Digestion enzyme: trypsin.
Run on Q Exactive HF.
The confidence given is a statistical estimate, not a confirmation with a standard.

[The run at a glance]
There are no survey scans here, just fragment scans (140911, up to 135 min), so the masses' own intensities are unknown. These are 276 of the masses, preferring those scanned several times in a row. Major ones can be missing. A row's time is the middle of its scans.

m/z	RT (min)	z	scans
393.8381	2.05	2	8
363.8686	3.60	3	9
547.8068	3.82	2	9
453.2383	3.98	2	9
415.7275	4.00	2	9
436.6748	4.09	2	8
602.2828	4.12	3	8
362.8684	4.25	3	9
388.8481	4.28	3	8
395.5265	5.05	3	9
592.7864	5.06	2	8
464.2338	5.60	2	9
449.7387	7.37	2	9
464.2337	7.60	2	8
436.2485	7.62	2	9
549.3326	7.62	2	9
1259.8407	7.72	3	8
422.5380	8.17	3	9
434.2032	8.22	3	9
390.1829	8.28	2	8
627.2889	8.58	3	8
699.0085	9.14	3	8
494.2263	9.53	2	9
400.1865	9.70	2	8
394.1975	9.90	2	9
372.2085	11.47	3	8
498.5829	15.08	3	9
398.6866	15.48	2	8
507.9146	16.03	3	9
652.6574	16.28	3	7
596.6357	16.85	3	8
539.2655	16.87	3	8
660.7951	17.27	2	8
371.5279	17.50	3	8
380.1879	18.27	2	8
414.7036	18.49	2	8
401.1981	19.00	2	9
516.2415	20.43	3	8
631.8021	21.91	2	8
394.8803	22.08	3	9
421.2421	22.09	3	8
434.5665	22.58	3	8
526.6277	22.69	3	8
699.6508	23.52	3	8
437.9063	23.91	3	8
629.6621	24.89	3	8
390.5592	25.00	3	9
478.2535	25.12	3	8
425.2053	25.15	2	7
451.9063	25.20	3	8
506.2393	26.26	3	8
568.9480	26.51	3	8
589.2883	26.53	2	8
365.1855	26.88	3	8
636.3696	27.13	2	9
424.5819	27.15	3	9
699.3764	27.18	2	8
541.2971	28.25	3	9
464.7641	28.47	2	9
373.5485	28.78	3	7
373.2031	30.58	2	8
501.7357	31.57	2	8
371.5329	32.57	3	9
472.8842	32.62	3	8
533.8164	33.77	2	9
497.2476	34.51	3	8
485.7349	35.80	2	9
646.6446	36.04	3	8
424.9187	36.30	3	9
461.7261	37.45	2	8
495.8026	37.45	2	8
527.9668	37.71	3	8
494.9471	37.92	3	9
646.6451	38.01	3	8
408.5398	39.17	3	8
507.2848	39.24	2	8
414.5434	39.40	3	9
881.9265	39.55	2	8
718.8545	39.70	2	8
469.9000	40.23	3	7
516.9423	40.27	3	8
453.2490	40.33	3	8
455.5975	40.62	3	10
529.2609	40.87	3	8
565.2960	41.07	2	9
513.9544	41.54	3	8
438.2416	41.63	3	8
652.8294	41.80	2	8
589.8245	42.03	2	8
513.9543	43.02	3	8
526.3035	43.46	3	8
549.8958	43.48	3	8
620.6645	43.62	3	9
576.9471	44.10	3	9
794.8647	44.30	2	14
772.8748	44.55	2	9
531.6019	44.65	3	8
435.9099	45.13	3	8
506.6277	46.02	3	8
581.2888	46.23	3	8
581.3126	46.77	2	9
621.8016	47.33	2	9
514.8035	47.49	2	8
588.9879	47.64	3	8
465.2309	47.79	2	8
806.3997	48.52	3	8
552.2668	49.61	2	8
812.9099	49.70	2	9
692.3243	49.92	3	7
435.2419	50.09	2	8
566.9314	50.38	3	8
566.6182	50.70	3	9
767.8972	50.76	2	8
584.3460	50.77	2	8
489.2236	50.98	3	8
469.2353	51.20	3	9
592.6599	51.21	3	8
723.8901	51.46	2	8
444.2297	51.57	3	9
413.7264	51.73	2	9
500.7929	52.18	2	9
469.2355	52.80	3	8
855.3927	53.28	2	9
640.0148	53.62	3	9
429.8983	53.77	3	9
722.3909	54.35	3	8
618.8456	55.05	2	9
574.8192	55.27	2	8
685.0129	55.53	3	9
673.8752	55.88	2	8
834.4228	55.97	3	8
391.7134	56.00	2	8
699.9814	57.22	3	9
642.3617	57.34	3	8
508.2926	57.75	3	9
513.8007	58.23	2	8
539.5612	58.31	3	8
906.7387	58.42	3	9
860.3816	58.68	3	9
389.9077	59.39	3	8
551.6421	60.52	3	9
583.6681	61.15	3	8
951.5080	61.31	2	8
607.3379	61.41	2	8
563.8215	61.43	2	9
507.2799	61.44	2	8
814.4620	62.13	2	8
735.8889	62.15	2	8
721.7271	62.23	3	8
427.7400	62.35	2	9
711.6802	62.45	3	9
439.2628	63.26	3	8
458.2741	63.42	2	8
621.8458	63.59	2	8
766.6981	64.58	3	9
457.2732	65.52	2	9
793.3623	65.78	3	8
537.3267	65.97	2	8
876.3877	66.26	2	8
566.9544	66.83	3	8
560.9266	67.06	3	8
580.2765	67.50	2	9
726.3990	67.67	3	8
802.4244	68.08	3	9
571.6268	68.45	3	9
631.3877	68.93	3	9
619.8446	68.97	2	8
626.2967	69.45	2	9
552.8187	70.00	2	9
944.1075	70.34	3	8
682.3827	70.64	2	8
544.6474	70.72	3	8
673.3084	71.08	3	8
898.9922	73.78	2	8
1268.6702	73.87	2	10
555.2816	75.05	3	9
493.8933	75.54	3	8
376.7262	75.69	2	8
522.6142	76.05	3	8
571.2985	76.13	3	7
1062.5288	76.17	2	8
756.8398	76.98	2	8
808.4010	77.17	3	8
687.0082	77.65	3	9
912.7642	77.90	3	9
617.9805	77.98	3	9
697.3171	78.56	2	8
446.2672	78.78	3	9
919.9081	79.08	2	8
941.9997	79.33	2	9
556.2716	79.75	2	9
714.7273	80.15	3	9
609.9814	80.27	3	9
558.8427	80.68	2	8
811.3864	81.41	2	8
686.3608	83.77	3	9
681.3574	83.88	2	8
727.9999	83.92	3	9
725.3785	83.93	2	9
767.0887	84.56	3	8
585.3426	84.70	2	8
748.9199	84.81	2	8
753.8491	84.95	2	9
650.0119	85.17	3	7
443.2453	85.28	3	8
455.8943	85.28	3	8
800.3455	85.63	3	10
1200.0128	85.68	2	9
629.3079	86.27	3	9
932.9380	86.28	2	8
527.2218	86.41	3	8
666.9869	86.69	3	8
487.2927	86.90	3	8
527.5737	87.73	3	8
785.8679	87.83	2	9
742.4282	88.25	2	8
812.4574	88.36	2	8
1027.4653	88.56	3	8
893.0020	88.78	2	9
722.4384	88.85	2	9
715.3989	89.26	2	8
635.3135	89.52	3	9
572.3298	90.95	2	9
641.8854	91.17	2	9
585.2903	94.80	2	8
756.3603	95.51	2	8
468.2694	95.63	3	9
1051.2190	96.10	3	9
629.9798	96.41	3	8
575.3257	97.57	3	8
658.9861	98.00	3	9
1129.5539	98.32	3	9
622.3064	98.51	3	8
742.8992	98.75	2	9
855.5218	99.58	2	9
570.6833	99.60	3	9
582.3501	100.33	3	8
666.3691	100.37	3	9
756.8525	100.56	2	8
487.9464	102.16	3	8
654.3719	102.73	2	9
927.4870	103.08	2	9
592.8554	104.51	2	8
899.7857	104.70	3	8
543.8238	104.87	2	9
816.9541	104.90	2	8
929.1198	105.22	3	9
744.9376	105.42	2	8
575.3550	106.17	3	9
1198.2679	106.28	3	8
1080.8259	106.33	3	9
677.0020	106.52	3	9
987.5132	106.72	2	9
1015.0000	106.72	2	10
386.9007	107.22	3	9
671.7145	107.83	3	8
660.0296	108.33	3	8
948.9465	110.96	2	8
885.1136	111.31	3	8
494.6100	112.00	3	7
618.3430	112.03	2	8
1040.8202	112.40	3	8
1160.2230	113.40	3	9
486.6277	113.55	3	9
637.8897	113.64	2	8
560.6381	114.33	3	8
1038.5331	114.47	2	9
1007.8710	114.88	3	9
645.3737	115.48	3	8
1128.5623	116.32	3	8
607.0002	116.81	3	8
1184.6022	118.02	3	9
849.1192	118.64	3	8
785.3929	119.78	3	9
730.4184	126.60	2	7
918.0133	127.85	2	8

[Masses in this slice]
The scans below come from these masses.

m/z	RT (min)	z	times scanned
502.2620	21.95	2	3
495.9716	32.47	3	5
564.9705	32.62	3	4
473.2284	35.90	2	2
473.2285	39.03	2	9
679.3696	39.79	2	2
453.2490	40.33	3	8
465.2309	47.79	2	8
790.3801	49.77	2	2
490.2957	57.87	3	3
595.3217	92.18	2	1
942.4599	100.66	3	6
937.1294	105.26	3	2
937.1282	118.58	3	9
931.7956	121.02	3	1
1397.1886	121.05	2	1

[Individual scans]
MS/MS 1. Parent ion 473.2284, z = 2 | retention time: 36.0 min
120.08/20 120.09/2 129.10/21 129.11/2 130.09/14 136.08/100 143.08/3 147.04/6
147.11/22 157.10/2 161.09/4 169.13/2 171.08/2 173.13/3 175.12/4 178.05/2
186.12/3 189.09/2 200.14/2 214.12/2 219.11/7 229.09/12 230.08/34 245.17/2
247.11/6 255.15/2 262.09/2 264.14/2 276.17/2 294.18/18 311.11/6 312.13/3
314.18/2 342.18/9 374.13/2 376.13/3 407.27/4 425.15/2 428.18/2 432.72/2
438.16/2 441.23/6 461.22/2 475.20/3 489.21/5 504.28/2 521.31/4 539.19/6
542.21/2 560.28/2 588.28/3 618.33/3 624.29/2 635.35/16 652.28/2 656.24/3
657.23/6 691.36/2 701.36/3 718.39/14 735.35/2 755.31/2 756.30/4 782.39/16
Fragment annotation:
* 120.08 = Imm-F
* 129.10 = y1-H2O
* 130.09 = y1-NH3
* 136.08 = Imm-Y
* 147.11 = y1
* 229.09 = int NN
* 247.11 = b2-CH4SO
* 262.09 = int M[Oxidation]N
* 276.17 = y2-H2O
* 294.18 = y2
* 311.11 = b2
* 342.18 = int NNI
* 376.13 = int M[Oxidation]NN
* 407.27 = y3
* 425.15 = b3
* 441.23 = prec-CH4SO²⁺
* 475.20 = b4-CH4SO
* 489.21 = int M[Oxidation]NNI
* 504.28 = y4-NH3
* 521.31 = y4
* 539.19 = b4
* 588.28 = b5-CH4SO
* 618.33 = y5-NH3
* 635.35 = y5
* 652.28 = b5
* 718.39 = y6-CH4SO
* 735.35 = b6-CH4SO
* 782.39 = y6
Leading candidate: YM[Oxidation]NNIFK [high, 99%]

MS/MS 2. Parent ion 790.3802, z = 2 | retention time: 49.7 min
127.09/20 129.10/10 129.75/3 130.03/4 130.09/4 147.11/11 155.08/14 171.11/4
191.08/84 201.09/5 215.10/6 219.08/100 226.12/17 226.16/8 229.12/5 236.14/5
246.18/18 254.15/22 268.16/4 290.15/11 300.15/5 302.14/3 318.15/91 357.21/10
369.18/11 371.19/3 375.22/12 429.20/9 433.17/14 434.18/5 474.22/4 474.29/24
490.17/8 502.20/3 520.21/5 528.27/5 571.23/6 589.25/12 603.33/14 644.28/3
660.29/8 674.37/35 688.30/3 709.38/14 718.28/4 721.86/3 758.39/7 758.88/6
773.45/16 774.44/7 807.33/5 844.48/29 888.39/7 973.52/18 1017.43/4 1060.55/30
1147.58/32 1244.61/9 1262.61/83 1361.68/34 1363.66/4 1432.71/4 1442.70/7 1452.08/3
Fragment annotation: no ion series assigned
Leading candidate: unknown

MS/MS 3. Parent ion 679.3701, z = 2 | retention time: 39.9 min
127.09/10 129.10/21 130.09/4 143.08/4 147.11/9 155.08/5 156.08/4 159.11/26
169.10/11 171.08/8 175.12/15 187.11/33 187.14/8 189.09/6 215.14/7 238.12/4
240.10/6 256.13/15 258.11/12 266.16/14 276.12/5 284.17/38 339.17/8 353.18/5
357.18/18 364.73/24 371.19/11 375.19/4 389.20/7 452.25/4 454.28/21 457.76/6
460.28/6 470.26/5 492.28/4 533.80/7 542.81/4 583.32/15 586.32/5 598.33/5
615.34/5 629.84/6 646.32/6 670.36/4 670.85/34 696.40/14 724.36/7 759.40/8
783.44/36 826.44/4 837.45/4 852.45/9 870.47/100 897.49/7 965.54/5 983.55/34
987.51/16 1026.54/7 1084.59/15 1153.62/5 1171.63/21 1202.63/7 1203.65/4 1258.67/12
Fragment annotation:
* 129.10 = y1-H2O
* 130.09 = y1-NH3
* 147.11 = y1
* 159.11 = a2
* 169.10 = b2-H2O
* 171.08 = int ST-H2O
* 187.11 = b2
* 187.14 = int TL-CO
* 189.09 = int ST
* 215.14 = int TL
* 256.13 = b3-H2O
* 258.11 = int SST-H2O
* 266.16 = y2-H2O
* 276.12 = int SST
* 284.17 = y2
* 357.18 = b4-H2O
* 375.19 = b4
* 389.20 = int SSTL
* 454.28 = y4
* 470.26 = b5-H2O
* 492.28 = y9²⁺
* 533.80 = y10-H2O²⁺
* 542.81 = y10²⁺
* 583.32 = y5
* 586.32 = y11²⁺
* 629.84 = y12²⁺
* 670.36 = prec-H2O²⁺
* 670.85 = prec-NH3²⁺
* 696.40 = y6
* 783.44 = y7
* 852.45 = y8-H2O
* 870.47 = y8
* 965.54 = y9-H2O
* 983.55 = y9
* 1084.59 = y10
* 1153.62 = y11-H2O
* 1171.63 = y11
* 1258.67 = y12
Leading candidate: VSSTLSSLEGIHK [high, 99%]

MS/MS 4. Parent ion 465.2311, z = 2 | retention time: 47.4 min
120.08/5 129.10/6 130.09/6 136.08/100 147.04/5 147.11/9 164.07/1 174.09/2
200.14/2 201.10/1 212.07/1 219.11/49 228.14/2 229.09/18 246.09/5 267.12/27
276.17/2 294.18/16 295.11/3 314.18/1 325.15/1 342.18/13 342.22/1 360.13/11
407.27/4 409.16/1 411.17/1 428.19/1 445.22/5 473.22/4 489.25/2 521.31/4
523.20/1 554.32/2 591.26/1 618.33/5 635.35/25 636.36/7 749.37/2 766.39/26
Against scan 1, the neutral mass is about 15.99 Da lighter. Recurring here: scan 1's y1, y2, y3, y4 and y5. Moved by the same mass: that scan's b2 to 295.11, b4 to 523.20, y6 to 766.39.
Fragment annotation:
* 120.08 = Imm-F
* 129.10 = y1-H2O
* 130.09 = y1-NH3
* 136.08 = Imm-Y
* 147.11 = y1
* 200.14 = int NI-CO
* 201.10 = int NN-CO
* 228.14 = int NI
* 229.09 = int NN
* 246.09 = int MN
* 267.12 = a2
* 276.17 = y2-H2O
* 294.18 = y2
* 295.11 = b2
* 342.18 = int NNI
* 360.13 = int MNN
* 407.27 = y3
* 473.22 = int MNNI
* 489.25 = int NNIF
* 521.31 = y4
* 523.20 = b4
* 618.33 = y5-NH3
* 635.35 = y5
* 749.37 = y6-NH3
* 766.39 = y6
Leading candidate: YMNNIFK [high, 99%]

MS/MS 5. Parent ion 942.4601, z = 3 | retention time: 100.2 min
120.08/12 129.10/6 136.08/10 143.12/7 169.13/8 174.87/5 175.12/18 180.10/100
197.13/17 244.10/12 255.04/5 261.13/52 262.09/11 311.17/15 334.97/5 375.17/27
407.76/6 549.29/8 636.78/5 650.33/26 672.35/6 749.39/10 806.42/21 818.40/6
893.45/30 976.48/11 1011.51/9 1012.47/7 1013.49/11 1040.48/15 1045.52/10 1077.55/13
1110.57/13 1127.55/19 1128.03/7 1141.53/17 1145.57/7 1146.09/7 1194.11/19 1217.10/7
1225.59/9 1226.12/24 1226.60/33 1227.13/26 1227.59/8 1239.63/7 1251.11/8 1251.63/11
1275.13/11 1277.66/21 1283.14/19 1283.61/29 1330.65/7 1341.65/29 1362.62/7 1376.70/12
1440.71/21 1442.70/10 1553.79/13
Fragment annotation:
* 136.08 = Imm-Y
* 175.12 = y1
* 197.13 = b2-CH4SO
* 261.13 = b2
* 262.09 = int M[Oxidation]N
* 311.17 = b3-CH4SO
* 375.17 = b3
* 549.29 = y4
* 636.78 = b11²⁺
* 650.33 = y5
* 749.39 = y6
* 806.42 = y7
* 893.45 = y8
* 976.48 = y9-CH4SO
* 1040.48 = y9
* 1045.52 = y19²⁺
* 1141.53 = y10
* 1194.11 = y22-CH4SO²⁺
* 1217.10 = y22-H2O²⁺
* 1226.12 = y22²⁺
* 1277.66 = y12-CH4SO
* 1283.14 = y23²⁺
* 1341.65 = y12
* 1440.71 = y13
* 1553.79 = y14
Leading candidate: LM[Oxidation]NPTYGDLNHLVSLTM[Oxidation]SGVTTC[Carbamidomethyl]LR [high, 99%]

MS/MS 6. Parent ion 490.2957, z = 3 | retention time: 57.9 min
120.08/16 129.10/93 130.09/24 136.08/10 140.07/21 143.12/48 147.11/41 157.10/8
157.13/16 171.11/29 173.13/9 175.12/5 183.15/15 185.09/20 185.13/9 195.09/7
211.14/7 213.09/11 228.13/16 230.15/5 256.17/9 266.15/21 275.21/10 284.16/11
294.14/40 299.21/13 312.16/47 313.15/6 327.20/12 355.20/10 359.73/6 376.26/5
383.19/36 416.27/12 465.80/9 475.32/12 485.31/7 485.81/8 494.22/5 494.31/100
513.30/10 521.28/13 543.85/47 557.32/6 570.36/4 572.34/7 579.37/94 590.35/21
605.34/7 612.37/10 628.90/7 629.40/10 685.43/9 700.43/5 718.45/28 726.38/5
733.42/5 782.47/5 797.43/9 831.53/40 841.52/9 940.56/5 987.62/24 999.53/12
Fragment annotation:
* 129.10 = y1-H2O
* 130.09 = y1-NH3
* 143.12 = int VA-CO
* 147.11 = y1
* 157.10 = int VG
* 171.11 = int VA
* 185.09 = a2
* 213.09 = b2
* 228.13 = int AVG
* 230.15 = int TK
* 256.17 = int VGV
* 275.21 = y2
* 284.16 = a3
* 294.14 = b3-H2O
* 312.16 = b3
* 327.20 = int VAVG
* 355.20 = a4
* 359.73 = y6²⁺
* 376.26 = y3
* 383.19 = b4
* 416.27 = y7²⁺
* 465.80 = y8²⁺
* 475.32 = y4
* 485.31 = y9-H2O²⁺
* 485.81 = y9-H2O²⁺ M+1
* 494.31 = y9²⁺
* 543.85 = y10²⁺
* 570.36 = y11-H2O²⁺
* 572.34 = y5-H2O
* 579.37 = y11²⁺
* 590.35 = y5
* 628.90 = y12²⁺
* 629.40 = y12²⁺ M+1
* 700.43 = y6-H2O
* 718.45 = y6
* 733.42 = b8-H2O
* 831.53 = y7
* 987.62 = y9
Leading candidate: [Gln->pyro-Glu]-QTVAVGVIKDVTKK [high, 99%]

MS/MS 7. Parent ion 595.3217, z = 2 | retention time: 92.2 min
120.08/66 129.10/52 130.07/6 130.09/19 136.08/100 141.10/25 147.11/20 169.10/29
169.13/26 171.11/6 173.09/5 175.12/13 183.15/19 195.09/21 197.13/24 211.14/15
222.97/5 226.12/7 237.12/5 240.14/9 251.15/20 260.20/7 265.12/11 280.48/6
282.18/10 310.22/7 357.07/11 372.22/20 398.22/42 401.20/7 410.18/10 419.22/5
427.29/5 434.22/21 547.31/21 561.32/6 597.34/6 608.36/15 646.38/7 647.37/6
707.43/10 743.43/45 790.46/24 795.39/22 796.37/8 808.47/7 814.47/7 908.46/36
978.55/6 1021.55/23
Fragment annotation:
* 136.08 = Imm-Y
* 141.10 = a2
* 169.10 = b2
* 175.12 = y1
* 282.18 = b3
* 597.34 = b6-H2O
* 795.39 = y6
* 908.46 = y7
* 1021.55 = y8
Leading candidate: APILGYWDVR [low, 60%]
Probably mixed in: IHFPLVTYAPVISAEK, charge 3, m/z 595.67; its peaks: y1 147.11, b2 251.15, b3 398.22, y4 434.22, y5 547.31, b5 608.36, y6 646.38, b6 707.43, y7 743.43, b7 808.47, y8 814.47

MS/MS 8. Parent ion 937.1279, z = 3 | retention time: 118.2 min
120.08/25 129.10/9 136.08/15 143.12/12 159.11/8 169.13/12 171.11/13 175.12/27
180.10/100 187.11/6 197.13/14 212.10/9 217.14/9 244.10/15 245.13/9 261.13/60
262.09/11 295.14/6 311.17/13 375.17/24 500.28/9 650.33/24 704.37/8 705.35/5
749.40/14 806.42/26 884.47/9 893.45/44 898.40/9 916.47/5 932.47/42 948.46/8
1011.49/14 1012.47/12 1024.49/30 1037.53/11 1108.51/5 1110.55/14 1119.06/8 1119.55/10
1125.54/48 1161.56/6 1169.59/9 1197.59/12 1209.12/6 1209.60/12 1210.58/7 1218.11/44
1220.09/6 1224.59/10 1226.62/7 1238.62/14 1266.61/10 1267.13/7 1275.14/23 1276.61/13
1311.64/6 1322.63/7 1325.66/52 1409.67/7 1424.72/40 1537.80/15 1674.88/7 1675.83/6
Against scan 5, this peptide measures about 16.00 Da lighter. Shared peaks include that scan's b2, b3, y1, y5, y6, y7 and y8. Moved by the same mass: that scan's y9 to 1024.49, y10 to 1125.54, y12 to 1325.66, y13 to 1424.72, y14 to 1537.80.
Fragment annotation:
* 136.08 = Imm-Y
* 159.11 = int VS-CO
* 175.12 = y1
* 187.11 = int VS
* 197.13 = b2-CH4SO
* 212.10 = int NP
* 261.13 = b2
* 262.09 = int M[Oxidation]N
* 311.17 = b3-CH4SO
* 375.17 = b3
* 650.33 = y5
* 749.40 = y6
* 806.42 = y7
* 893.45 = y8
* 1024.49 = y9
* 1037.53 = y19²⁺
* 1108.51 = y10-NH3
* 1110.55 = y20-NH3²⁺
* 1119.06 = y20²⁺
* 1125.54 = y10
* 1169.59 = y21²⁺
* 1209.60 = y22-NH3²⁺
* 1218.11 = y22²⁺
* 1238.62 = y11
* 1266.61 = y23-NH3²⁺
* 1275.14 = y23²⁺
* 1325.66 = y12
* 1424.72 = y13
* 1537.80 = y14
* 1674.88 = y15
Leading candidate: LM[Oxidation]NPTYGDLNHLVSLTMSGVTTC[Carbamidomethyl]LR [high, 99%]

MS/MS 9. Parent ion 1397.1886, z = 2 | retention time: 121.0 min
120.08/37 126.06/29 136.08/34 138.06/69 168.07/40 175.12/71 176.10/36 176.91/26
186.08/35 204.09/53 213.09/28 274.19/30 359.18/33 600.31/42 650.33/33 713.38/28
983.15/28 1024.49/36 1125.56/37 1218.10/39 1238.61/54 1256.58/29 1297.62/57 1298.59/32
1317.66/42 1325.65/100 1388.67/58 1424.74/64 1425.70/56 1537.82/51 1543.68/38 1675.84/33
Compared with scan 8, this peptide measures about 16.00 Da lighter. Recurring here: scan 8's y5, y9, y10, y11, y12, y13, y14 and y22²⁺. Moved by the same mass: that scan's b3 to 359.18.
Fragment annotation:
* 136.08 = Imm-Y
* 175.12 = y1
* 359.18 = b3
* 650.33 = y5
* 1024.49 = y9
* 1125.56 = y10
* 1218.10 = y22²⁺
* 1238.61 = y11
* 1256.58 = b11
* 1325.65 = y12
* 1388.67 = prec-NH3²⁺
* 1424.74 = y13
* 1537.82 = y14
Leading candidate: LMNPTYGDLNHLVSLTMSGVTTC[Carbamidomethyl]LR [fairly high, 90%]

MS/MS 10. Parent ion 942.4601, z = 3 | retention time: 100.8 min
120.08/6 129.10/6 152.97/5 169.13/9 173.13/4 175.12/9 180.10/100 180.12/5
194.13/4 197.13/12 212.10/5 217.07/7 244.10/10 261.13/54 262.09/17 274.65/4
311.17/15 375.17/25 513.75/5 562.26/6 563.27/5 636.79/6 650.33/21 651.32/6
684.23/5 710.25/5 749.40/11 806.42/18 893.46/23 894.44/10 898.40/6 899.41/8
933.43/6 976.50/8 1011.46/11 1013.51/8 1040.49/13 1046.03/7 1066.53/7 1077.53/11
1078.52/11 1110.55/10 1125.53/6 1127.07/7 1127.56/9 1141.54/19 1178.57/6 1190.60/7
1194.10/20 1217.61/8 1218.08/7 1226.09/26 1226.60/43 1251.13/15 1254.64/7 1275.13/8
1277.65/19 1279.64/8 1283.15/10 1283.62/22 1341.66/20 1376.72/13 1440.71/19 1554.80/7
Same precursor as scan 5. Shared peaks include scan 5's y7, y8, y9, y10, y12, y13, y22²⁺ and y23²⁺.
Fragment annotation:
* 175.12 = y1
* 197.13 = b2-CH4SO
* 261.13 = b2
* 311.17 = b3-CH4SO
* 375.17 = b3
* 562.26 = y10-H2O²⁺
* 636.79 = b11²⁺
* 650.33 = y5
* 749.40 = y6
* 806.42 = y7
* 893.46 = y8
* 894.44 = y16-NH3²⁺
* 1040.49 = y9
* 1127.07 = y20²⁺
* 1141.54 = y10
* 1217.61 = y22-NH3²⁺
* 1226.09 = y22²⁺
* 1226.60 = y22²⁺ M+1
* 1251.13 = y23-CH4SO²⁺
* 1254.64 = y11
* 1277.65 = y12-CH4SO
* 1283.15 = y23²⁺
* 1341.66 = y12
* 1440.71 = y13
Leading candidate: LM[Oxidation]NPTYGDLNHLVSLTM[Oxidation]SGVTTC[Carbamidomethyl]LR [high, 99%]

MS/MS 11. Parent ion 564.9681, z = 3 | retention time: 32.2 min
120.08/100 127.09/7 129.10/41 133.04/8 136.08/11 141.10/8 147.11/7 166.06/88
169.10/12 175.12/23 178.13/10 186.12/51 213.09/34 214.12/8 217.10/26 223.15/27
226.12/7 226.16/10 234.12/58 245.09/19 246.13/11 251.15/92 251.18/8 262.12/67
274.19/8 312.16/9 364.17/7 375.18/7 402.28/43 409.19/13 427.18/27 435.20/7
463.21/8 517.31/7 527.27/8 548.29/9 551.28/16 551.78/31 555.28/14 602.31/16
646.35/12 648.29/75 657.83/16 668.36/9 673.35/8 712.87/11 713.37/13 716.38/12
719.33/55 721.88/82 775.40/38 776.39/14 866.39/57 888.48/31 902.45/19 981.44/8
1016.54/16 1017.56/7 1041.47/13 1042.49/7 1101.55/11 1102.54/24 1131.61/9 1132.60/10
Fragment annotation:
* 129.10 = y1-H2O
* 147.11 = y1
* 223.15 = a2
* 251.15 = b2
* 312.16 = int PDV
* 402.28 = y3
* 427.18 = int PDVD
* 517.31 = y4
* 527.27 = y13³⁺
* 555.28 = int PDVDK
* 646.35 = y5
* 668.36 = int PDVDKL
* 673.35 = y11²⁺
* 712.87 = y12-H2O²⁺
* 713.37 = y12-NH3²⁺
* 721.88 = y12²⁺
* 775.40 = y6
* 888.48 = y7
* 1131.61 = y9
* 1132.60 = y9 M+1
Leading candidate: IHPDVDKLEEDVRK [high, 99%]

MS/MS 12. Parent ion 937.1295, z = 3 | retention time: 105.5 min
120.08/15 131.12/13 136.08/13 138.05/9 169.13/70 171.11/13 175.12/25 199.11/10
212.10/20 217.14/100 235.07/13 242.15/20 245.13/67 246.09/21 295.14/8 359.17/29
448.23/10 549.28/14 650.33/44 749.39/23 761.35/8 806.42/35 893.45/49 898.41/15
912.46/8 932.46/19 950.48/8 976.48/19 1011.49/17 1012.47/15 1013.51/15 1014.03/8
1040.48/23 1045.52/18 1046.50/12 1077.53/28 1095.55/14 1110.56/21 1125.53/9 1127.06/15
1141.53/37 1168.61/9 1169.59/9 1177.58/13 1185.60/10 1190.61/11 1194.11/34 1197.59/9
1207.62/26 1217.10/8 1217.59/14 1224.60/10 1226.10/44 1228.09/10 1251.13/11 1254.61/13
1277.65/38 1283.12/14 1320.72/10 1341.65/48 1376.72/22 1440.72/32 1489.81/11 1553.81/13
Same precursor as scan 8, but 13 min earlier. A modification may sit on another residue here, which would move the fragments between the two sites. The peaks in common include scan 8's y1, y5, y6, y7 and y8.
Fragment annotation:
* 136.08 = Imm-Y
* 171.11 = int PT-CO
* 175.12 = y1
* 199.11 = int PT
* 212.10 = int NP
* 217.14 = a2
* 235.07 = int M[Oxidation]S
* 245.13 = b2
* 246.09 = int MN
* 359.17 = b3
* 448.23 = y3
* 549.28 = y4
* 650.33 = y5
* 749.39 = y6
* 806.42 = y7
* 893.45 = y8
* 976.48 = y9-CH4SO
* 1040.48 = y9
* 1045.52 = y19²⁺
* 1077.53 = y10-CH4SO
* 1127.06 = y20²⁺
* 1141.53 = y10
* 1177.58 = y21²⁺
* 1190.61 = y11-CH4SO
* 1194.11 = y22-CH4SO²⁺
* 1217.10 = y22-H2O²⁺
* 1217.59 = y22-NH3²⁺
* 1226.10 = y22²⁺
* 1251.13 = y23-CH4SO²⁺
* 1254.61 = y11
* 1277.65 = y12-CH4SO
* 1283.12 = y23²⁺
* 1341.65 = y12
* 1376.72 = y13-CH4SO
* 1440.72 = y13
* 1489.81 = y14-CH4SO
* 1553.81 = y14
Leading candidate: LMNPTYGDLNHLVSLTM[Oxidation]SGVTTC[Carbamidomethyl]LR [high, 99%]

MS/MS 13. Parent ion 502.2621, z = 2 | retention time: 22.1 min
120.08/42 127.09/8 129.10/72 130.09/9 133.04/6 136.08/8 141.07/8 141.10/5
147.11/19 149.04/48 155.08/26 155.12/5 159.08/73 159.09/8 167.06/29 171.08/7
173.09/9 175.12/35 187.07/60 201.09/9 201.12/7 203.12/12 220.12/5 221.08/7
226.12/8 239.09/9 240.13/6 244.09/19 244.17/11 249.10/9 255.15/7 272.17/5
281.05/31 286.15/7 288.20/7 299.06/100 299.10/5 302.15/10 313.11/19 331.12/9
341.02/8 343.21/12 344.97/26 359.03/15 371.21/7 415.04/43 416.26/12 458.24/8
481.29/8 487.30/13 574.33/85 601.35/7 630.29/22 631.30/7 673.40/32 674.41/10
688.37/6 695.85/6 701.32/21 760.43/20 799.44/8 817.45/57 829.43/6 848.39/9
Fragment annotation:
* 159.08 = a2
* 175.12 = y1
* 187.07 = b2
* 244.09 = b3
* 286.15 = y2-NH3
* 313.11 = b4-H2O
* 331.12 = b4
* 416.26 = y3
* 487.30 = y4
* 574.33 = y5
* 673.40 = y6
* 760.43 = y7
* 799.44 = y8-H2O
* 817.45 = y8
Leading candidate: DAGSVSALQR [high, 99%]

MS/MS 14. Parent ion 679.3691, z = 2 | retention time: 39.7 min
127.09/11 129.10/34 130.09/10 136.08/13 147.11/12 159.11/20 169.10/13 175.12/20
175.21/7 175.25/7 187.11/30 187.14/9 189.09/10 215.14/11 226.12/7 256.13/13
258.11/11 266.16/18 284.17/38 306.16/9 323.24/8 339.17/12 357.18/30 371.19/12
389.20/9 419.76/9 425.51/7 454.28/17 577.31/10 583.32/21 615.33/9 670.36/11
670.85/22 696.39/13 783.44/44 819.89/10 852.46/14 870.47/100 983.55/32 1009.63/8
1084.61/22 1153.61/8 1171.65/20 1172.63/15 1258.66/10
The same precursor as scan 3 and at about the same time. Recurring here: scan 3's y2, y4, y5, y7, y8, y9, y10 and y12.
Fragment annotation:
* 129.10 = y1-H2O
* 130.09 = y1-NH3
* 147.11 = y1
* 159.11 = a2
* 169.10 = b2-H2O
* 187.11 = b2
* 187.14 = int TL-CO
* 189.09 = int ST
* 215.14 = int TL
* 256.13 = b3-H2O
* 266.16 = y2-H2O
* 284.17 = y2
* 357.18 = b4-H2O
* 389.20 = int SSTL
* 454.28 = y4
* 577.31 = y11-H2O²⁺
* 583.32 = y5
* 670.36 = prec-H2O²⁺
* 670.85 = prec-NH3²⁺
* 783.44 = y7
* 852.46 = y8-H2O
* 870.47 = y8
* 983.55 = y9
* 1084.61 = y10
* 1153.61 = y11-H2O
* 1258.66 = y12
Leading candidate: VSSTLSSLEGIHK [high, 99%]

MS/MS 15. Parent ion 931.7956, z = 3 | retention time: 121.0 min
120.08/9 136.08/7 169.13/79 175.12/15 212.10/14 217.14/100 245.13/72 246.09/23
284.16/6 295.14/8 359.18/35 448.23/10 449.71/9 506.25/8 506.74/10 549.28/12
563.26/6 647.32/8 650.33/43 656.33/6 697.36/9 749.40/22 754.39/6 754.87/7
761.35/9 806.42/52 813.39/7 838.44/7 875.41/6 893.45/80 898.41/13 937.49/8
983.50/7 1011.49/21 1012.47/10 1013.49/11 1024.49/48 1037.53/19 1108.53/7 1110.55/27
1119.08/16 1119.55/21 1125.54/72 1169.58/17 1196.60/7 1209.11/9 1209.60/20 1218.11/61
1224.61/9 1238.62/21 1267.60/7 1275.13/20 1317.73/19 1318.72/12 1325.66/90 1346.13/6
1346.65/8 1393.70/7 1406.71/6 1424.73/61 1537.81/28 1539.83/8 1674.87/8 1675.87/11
Same neutral mass as scan 9, in a different charge state and at about the same time. The peaks in common include scan 9's y5, y9, y10, y11, y12, y13, y14 and y22²⁺.
Fragment annotation:
* 136.08 = Imm-Y
* 175.12 = y1
* 212.10 = int NP
* 217.14 = a2
* 245.13 = b2
* 246.09 = int MN
* 359.18 = b3
* 448.23 = y3
* 549.28 = y4
* 650.33 = y5
* 749.40 = y6
* 806.42 = y7
* 893.45 = y8
* 1024.49 = y9
* 1037.53 = y19²⁺
* 1110.55 = y20-NH3²⁺
* 1125.54 = y10
* 1169.58 = y21²⁺
* 1209.11 = y22-H2O²⁺
* 1209.60 = y22-NH3²⁺
* 1218.11 = y22²⁺
* 1238.62 = y11
* 1275.13 = y23²⁺
* 1325.66 = y12
* 1406.71 = y13-H2O
* 1424.73 = y13
* 1537.81 = y14
* 1674.87 = y15
* 1675.87 = y15 M+1
Leading candidate: LMNPTYGDLNHLVSLTMSGVTTC[Carbamidomethyl]LR [high, 99%]

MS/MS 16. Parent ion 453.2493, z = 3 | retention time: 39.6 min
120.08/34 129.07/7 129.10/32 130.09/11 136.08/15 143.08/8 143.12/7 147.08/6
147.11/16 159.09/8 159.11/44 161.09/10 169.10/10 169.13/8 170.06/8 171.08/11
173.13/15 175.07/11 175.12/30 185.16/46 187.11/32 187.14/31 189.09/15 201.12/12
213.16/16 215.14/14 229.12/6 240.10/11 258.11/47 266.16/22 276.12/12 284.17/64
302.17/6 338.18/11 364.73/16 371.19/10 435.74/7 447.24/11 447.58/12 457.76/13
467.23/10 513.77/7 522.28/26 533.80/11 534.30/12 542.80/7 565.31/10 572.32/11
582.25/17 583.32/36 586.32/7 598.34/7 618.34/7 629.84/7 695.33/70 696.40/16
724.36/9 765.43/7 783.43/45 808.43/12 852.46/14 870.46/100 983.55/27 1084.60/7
The same neutral mass as scan 3, at another charge and at about the same time. Recurring here: scan 3's y6, y7, y8, y9, y10, y10²⁺, y11²⁺ and y12²⁺.
Fragment annotation:
* 129.10 = y1-H2O
* 130.09 = y1-NH3
* 147.08 = int SS-CO
* 147.11 = y1
* 159.11 = a2
* 161.09 = int ST-CO
* 169.10 = b2-H2O
* 171.08 = int ST-H2O
* 173.13 = int LS-CO
* 175.07 = int SS
* 187.11 = b2
* 187.14 = int TL-CO
* 189.09 = int ST
* 201.12 = int LS
* 215.14 = int TL
* 258.11 = int SST-H2O
* 266.16 = y2-H2O
* 276.12 = int SST
* 284.17 = y2
* 302.17 = int STL
* 435.74 = y8²⁺
* 447.24 = prec-H2O³⁺
* 447.58 = prec-NH3³⁺
* 533.80 = y10-H2O²⁺
* 534.30 = y10-NH3²⁺
* 542.80 = y10²⁺
* 565.31 = y5-H2O
* 583.32 = y5
* 586.32 = y11²⁺
* 629.84 = y12²⁺
* 696.40 = y6
* 765.43 = y7-H2O
* 783.43 = y7
* 852.46 = y8-H2O
* 870.46 = y8
* 983.55 = y9
* 1084.60 = y10
Leading candidate: VSSTLSSLEGIHK [high, 99%]

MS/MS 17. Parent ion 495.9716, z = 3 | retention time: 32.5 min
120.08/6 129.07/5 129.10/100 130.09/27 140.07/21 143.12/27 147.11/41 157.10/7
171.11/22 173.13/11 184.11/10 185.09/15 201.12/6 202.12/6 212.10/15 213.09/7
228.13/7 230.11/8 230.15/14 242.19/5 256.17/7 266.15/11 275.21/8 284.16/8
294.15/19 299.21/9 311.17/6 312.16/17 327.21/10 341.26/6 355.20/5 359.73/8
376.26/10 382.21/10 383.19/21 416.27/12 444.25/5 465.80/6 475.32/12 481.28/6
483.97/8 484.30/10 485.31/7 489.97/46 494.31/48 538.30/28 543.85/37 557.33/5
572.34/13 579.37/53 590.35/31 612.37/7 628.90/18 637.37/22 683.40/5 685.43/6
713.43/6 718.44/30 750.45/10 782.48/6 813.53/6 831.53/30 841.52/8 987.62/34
Relative to scan 6, this peptide measures about 17.03 Da heavier. The peaks in common include that scan's y7, y7²⁺, y8²⁺, y9, y9²⁺, y10²⁺, y11²⁺ and y12²⁺. Shifted by that mass: scan 6's b2 to 230.11.
Fragment annotation:
* 129.10 = y1-H2O
* 130.09 = y1-NH3
* 143.12 = int VA-CO
* 147.11 = y1
* 157.10 = int VG
* 171.11 = int VA
* 173.13 = int TV-CO
* 201.12 = int TV
* 202.12 = a2
* 212.10 = b2-H2O
* 213.09 = b2-NH3
* 228.13 = int AVG
* 230.11 = b2
* 230.15 = int TK
* 242.19 = int IK
* 256.17 = int VGV
* 275.21 = y2
* 311.17 = b3-H2O
* 312.16 = b3-NH3
* 327.21 = int VAVG
* 341.26 = int VIK
* 359.73 = y6²⁺
* 376.26 = y3
* 382.21 = b4-H2O
* 383.19 = b4-NH3
* 416.27 = y7²⁺
* 444.25 = int KDVT
* 465.80 = y8²⁺
* 475.32 = y4
* 481.28 = b5-H2O
* 485.31 = y9-H2O²⁺
* 489.97 = prec-H2O³⁺
* 494.31 = y9²⁺
* 538.30 = b6-H2O
* 543.85 = y10²⁺
* 572.34 = y5-H2O
* 579.37 = y11²⁺
* 590.35 = y5
* 628.90 = y12²⁺
* 637.37 = b7-H2O
* 718.44 = y6
* 750.45 = b8-H2O
* 831.53 = y7
* 987.62 = y9
Leading candidate: QTVAVGVIKDVTKK [high, 99%]

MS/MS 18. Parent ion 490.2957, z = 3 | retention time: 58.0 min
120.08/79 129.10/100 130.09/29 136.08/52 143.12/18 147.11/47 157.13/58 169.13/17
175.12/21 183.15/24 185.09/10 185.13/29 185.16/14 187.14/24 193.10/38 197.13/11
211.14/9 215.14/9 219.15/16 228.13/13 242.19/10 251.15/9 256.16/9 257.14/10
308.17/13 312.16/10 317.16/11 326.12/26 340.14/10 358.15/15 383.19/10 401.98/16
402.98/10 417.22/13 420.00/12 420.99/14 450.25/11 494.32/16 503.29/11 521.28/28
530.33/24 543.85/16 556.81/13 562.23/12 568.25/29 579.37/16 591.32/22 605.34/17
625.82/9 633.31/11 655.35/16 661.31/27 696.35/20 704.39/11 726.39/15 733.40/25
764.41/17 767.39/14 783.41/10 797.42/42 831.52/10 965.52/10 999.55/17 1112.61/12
Same precursor as scan 6 and at about the same time. Shared peaks include that scan's b3, b4, y1, y7, y9²⁺, y10²⁺ and y11²⁺.
Fragment annotation:
* 129.10 = y1-H2O
* 130.09 = y1-NH3
* 147.11 = y1
* 185.09 = a2
* 312.16 = b3
* 383.19 = b4
* 494.32 = y9²⁺
* 521.28 = b6-H2O
* 543.85 = y10²⁺
* 579.37 = y11²⁺
* 831.52 = y7
Leading candidate: [Gln->pyro-Glu]-QTVAVGVIKDVTKK [fairly high, 90%]

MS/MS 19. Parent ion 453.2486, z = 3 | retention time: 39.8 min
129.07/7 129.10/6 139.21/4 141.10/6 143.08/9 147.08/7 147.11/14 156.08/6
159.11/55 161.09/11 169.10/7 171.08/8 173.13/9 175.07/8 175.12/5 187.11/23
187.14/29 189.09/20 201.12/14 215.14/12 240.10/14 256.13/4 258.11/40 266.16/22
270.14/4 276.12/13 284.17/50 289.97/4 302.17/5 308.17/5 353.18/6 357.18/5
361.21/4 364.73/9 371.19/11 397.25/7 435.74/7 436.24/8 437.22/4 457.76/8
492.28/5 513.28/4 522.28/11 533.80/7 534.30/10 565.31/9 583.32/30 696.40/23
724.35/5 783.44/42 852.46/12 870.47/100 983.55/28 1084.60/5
Same neutral mass as scan 14, in a different charge state and at about the same time. Shared peaks include that scan's b2, y1, y2, y5, y7, y8, y9 and y10.
Fragment annotation:
* 129.10 = y1-H2O
* 147.08 = int SS-CO
* 147.11 = y1
* 159.11 = a2
* 161.09 = int ST-CO
* 169.10 = b2-H2O
* 171.08 = int ST-H2O
* 173.13 = int LS-CO
* 175.07 = int SS
* 187.11 = b2
* 187.14 = int TL-CO
* 189.09 = int ST
* 201.12 = int LS
* 215.14 = int TL
* 256.13 = b3-H2O
* 258.11 = int SST-H2O
* 266.16 = y2-H2O
* 276.12 = int SST
* 284.17 = y2
* 302.17 = int STL
* 308.17 = int GIH
* 357.18 = b4-H2O
* 397.25 = y3
* 435.74 = y8²⁺
* 436.24 = y8²⁺ M+1
* 492.28 = y9²⁺
* 533.80 = y10-H2O²⁺
* 565.31 = y5-H2O
* 583.32 = y5
* 696.40 = y6
* 783.44 = y7
* 852.46 = y8-H2O
* 870.47 = y8
* 983.55 = y9
* 1084.60 = y10
Leading candidate: VSSTLSSLEGIHK [high, 99%]

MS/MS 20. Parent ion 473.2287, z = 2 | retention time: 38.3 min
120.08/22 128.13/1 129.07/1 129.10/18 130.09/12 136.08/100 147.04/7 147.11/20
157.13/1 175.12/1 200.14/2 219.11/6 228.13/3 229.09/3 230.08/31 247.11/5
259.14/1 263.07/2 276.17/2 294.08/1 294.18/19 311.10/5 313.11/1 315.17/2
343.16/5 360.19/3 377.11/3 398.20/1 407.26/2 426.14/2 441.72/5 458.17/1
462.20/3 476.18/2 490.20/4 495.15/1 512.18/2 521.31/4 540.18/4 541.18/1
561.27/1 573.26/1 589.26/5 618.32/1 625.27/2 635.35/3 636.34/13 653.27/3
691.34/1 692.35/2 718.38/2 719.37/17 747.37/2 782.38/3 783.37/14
Same precursor as scan 1, but 2 min later. Recurring here: that scan's b2, y1, y2, y3, y4, y5 and y6.
Fragment annotation:
* 120.08 = Imm-F
* 129.10 = y1-H2O
* 130.09 = y1-NH3
* 136.08 = Imm-Y
* 147.11 = y1
* 200.14 = int NI-CO
* 228.13 = int NI
* 229.09 = int NN
* 247.11 = b2-CH4SO
* 276.17 = y2-H2O
* 294.18 = y2
* 311.10 = b2
* 407.26 = y3
* 521.31 = y4
* 618.32 = y5-NH3
* 635.35 = y5
* 718.38 = y6-CH4SO
* 782.38 = y6
Leading candidate: YM[Oxidation]NNIFK [high, 99%]

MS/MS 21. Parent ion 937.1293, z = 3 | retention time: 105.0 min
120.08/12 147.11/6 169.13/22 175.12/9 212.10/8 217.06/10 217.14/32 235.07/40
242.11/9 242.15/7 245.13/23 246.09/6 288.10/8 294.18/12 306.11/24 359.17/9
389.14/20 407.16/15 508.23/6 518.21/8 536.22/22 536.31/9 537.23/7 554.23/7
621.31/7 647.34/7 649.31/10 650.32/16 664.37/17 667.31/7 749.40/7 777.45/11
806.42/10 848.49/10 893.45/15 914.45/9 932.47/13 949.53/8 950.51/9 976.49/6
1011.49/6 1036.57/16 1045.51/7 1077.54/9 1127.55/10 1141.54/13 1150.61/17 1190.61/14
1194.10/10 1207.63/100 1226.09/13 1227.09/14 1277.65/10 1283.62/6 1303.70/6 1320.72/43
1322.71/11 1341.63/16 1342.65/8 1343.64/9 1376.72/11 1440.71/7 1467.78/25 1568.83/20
Same precursor as scan 12. The peaks in common include scan 12's y6, y7, y8, y10, y12, y13, y19²⁺ and y22²⁺.
Fragment annotation:
* 175.12 = y1
* 217.14 = a2
* 245.13 = b2
* 359.17 = b3
* 650.32 = y5
* 749.40 = y6
* 806.42 = y7
* 893.45 = y8
* 976.49 = y9-CH4SO
* 1045.51 = y19²⁺
* 1077.54 = y10-CH4SO
* 1141.54 = y10
* 1194.10 = y22-CH4SO²⁺
* 1226.09 = y22²⁺
* 1277.65 = y12-CH4SO
* 1341.63 = y12
* 1376.72 = y13-CH4SO
* 1440.71 = y13
Leading candidate: LMNPTYGDLNHLVSLTM[Oxidation]SGVTTC[Carbamidomethyl]LR [fairly high, 90%]

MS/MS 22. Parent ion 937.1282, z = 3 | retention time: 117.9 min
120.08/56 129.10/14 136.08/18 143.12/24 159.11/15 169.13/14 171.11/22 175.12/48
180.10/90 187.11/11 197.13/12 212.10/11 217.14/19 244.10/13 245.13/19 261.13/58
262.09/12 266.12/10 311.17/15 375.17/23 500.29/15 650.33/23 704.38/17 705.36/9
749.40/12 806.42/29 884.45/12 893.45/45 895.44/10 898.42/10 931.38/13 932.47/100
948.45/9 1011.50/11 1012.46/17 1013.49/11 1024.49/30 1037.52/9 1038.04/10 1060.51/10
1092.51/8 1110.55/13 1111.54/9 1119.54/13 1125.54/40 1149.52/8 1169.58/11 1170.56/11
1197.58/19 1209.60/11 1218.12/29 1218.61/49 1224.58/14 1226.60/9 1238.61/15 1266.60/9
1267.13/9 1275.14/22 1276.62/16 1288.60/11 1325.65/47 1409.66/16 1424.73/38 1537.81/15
Same precursor as scan 8 and at about the same time. The peaks in common include scan 8's y11, y12, y13, y14, y19²⁺, y21²⁺, y22²⁺ and y23²⁺.
Fragment annotation:
* 136.08 = Imm-Y
* 159.11 = int VS-CO
* 175.12 = y1
* 187.11 = int VS
* 197.13 = b2-CH4SO
* 212.10 = int NP
* 261.13 = b2
* 262.09 = int M[Oxidation]N
* 311.17 = b3-CH4SO
* 375.17 = b3
* 650.33 = y5
* 749.40 = y6
* 806.42 = y7
* 884.45 = b16-H2O²⁺
* 893.45 = y8
* 1024.49 = y9
* 1037.52 = y19²⁺
* 1110.55 = y20-NH3²⁺
* 1125.54 = y10
* 1169.58 = y21²⁺
* 1209.60 = y22-NH3²⁺
* 1218.12 = y22²⁺
* 1238.61 = y11
* 1266.60 = y23-NH3²⁺
* 1275.14 = y23²⁺
* 1325.65 = y12
* 1424.73 = y13
* 1537.81 = y14
Leading candidate: LM[Oxidation]NPTYGDLNHLVSLTMSGVTTC[Carbamidomethyl]LR [high, 99%]

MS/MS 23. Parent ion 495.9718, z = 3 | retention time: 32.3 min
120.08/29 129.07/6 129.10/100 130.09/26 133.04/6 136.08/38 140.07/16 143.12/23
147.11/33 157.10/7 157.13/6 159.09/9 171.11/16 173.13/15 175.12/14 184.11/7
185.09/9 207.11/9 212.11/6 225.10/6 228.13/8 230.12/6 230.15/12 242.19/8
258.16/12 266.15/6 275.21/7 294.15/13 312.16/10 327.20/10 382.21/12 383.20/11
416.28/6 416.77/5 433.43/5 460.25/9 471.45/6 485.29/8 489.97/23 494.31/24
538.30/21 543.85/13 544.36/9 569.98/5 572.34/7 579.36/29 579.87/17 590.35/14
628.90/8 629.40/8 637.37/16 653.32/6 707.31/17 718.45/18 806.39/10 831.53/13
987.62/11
The same precursor as scan 17 and at about the same time. Recurring here: that scan's y5, y6, y7, y9, y9²⁺, y10²⁺, y11²⁺ and y12²⁺.
Fragment annotation:
* 129.10 = y1-H2O
* 130.09 = y1-NH3
* 147.11 = y1
* 212.11 = b2-H2O
* 228.13 = int AVG
* 230.12 = b2
* 275.21 = y2
* 312.16 = b3-NH3
* 327.20 = int VAVG
* 382.21 = b4-H2O
* 383.20 = b4-NH3
* 489.97 = prec-H2O³⁺
* 494.31 = y9²⁺
* 538.30 = b6-H2O
* 543.85 = y10²⁺
* 572.34 = y5-H2O
* 579.36 = y11²⁺
* 590.35 = y5
* 628.90 = y12²⁺
* 629.40 = y12²⁺ M+1
* 637.37 = b7-H2O
* 718.45 = y6
* 831.53 = y7
* 987.62 = y9
Leading candidate: QTVAVGVIKDVTKK [high, 99%]

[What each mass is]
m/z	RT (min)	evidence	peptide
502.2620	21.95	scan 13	DAGSVSALQR
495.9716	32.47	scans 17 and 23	QTVAVGVIKDVTKK
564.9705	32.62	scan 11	IHPDVDKLEEDVRK
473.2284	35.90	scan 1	YM[Oxidation]NNIFK
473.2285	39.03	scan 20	YM[Oxidation]NNIFK
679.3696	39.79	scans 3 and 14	VSSTLSSLEGIHK
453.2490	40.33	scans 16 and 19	VSSTLSSLEGIHK
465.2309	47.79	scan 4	YMNNIFK
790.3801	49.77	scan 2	unknown
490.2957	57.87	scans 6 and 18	[Gln->pyro-Glu]-QTVAVGVIKDVTKK
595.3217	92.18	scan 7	APILGYWDVR (uncertain)
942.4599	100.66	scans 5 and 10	LM[Oxidation]NPTYGDLNHLVSLTM[Oxidation]SGVTTC[Carbamidomethyl]LR
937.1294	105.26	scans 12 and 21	LMNPTYGDLNHLVSLTM[Oxidation]SGVTTC[Carbamidomethyl]LR
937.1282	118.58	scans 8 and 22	LM[Oxidation]NPTYGDLNHLVSLTMSGVTTC[Carbamidomethyl]LR
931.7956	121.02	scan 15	LMNPTYGDLNHLVSLTMSGVTTC[Carbamidomethyl]LR
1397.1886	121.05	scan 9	LMNPTYGDLNHLVSLTMSGVTTC[Carbamidomethyl]LR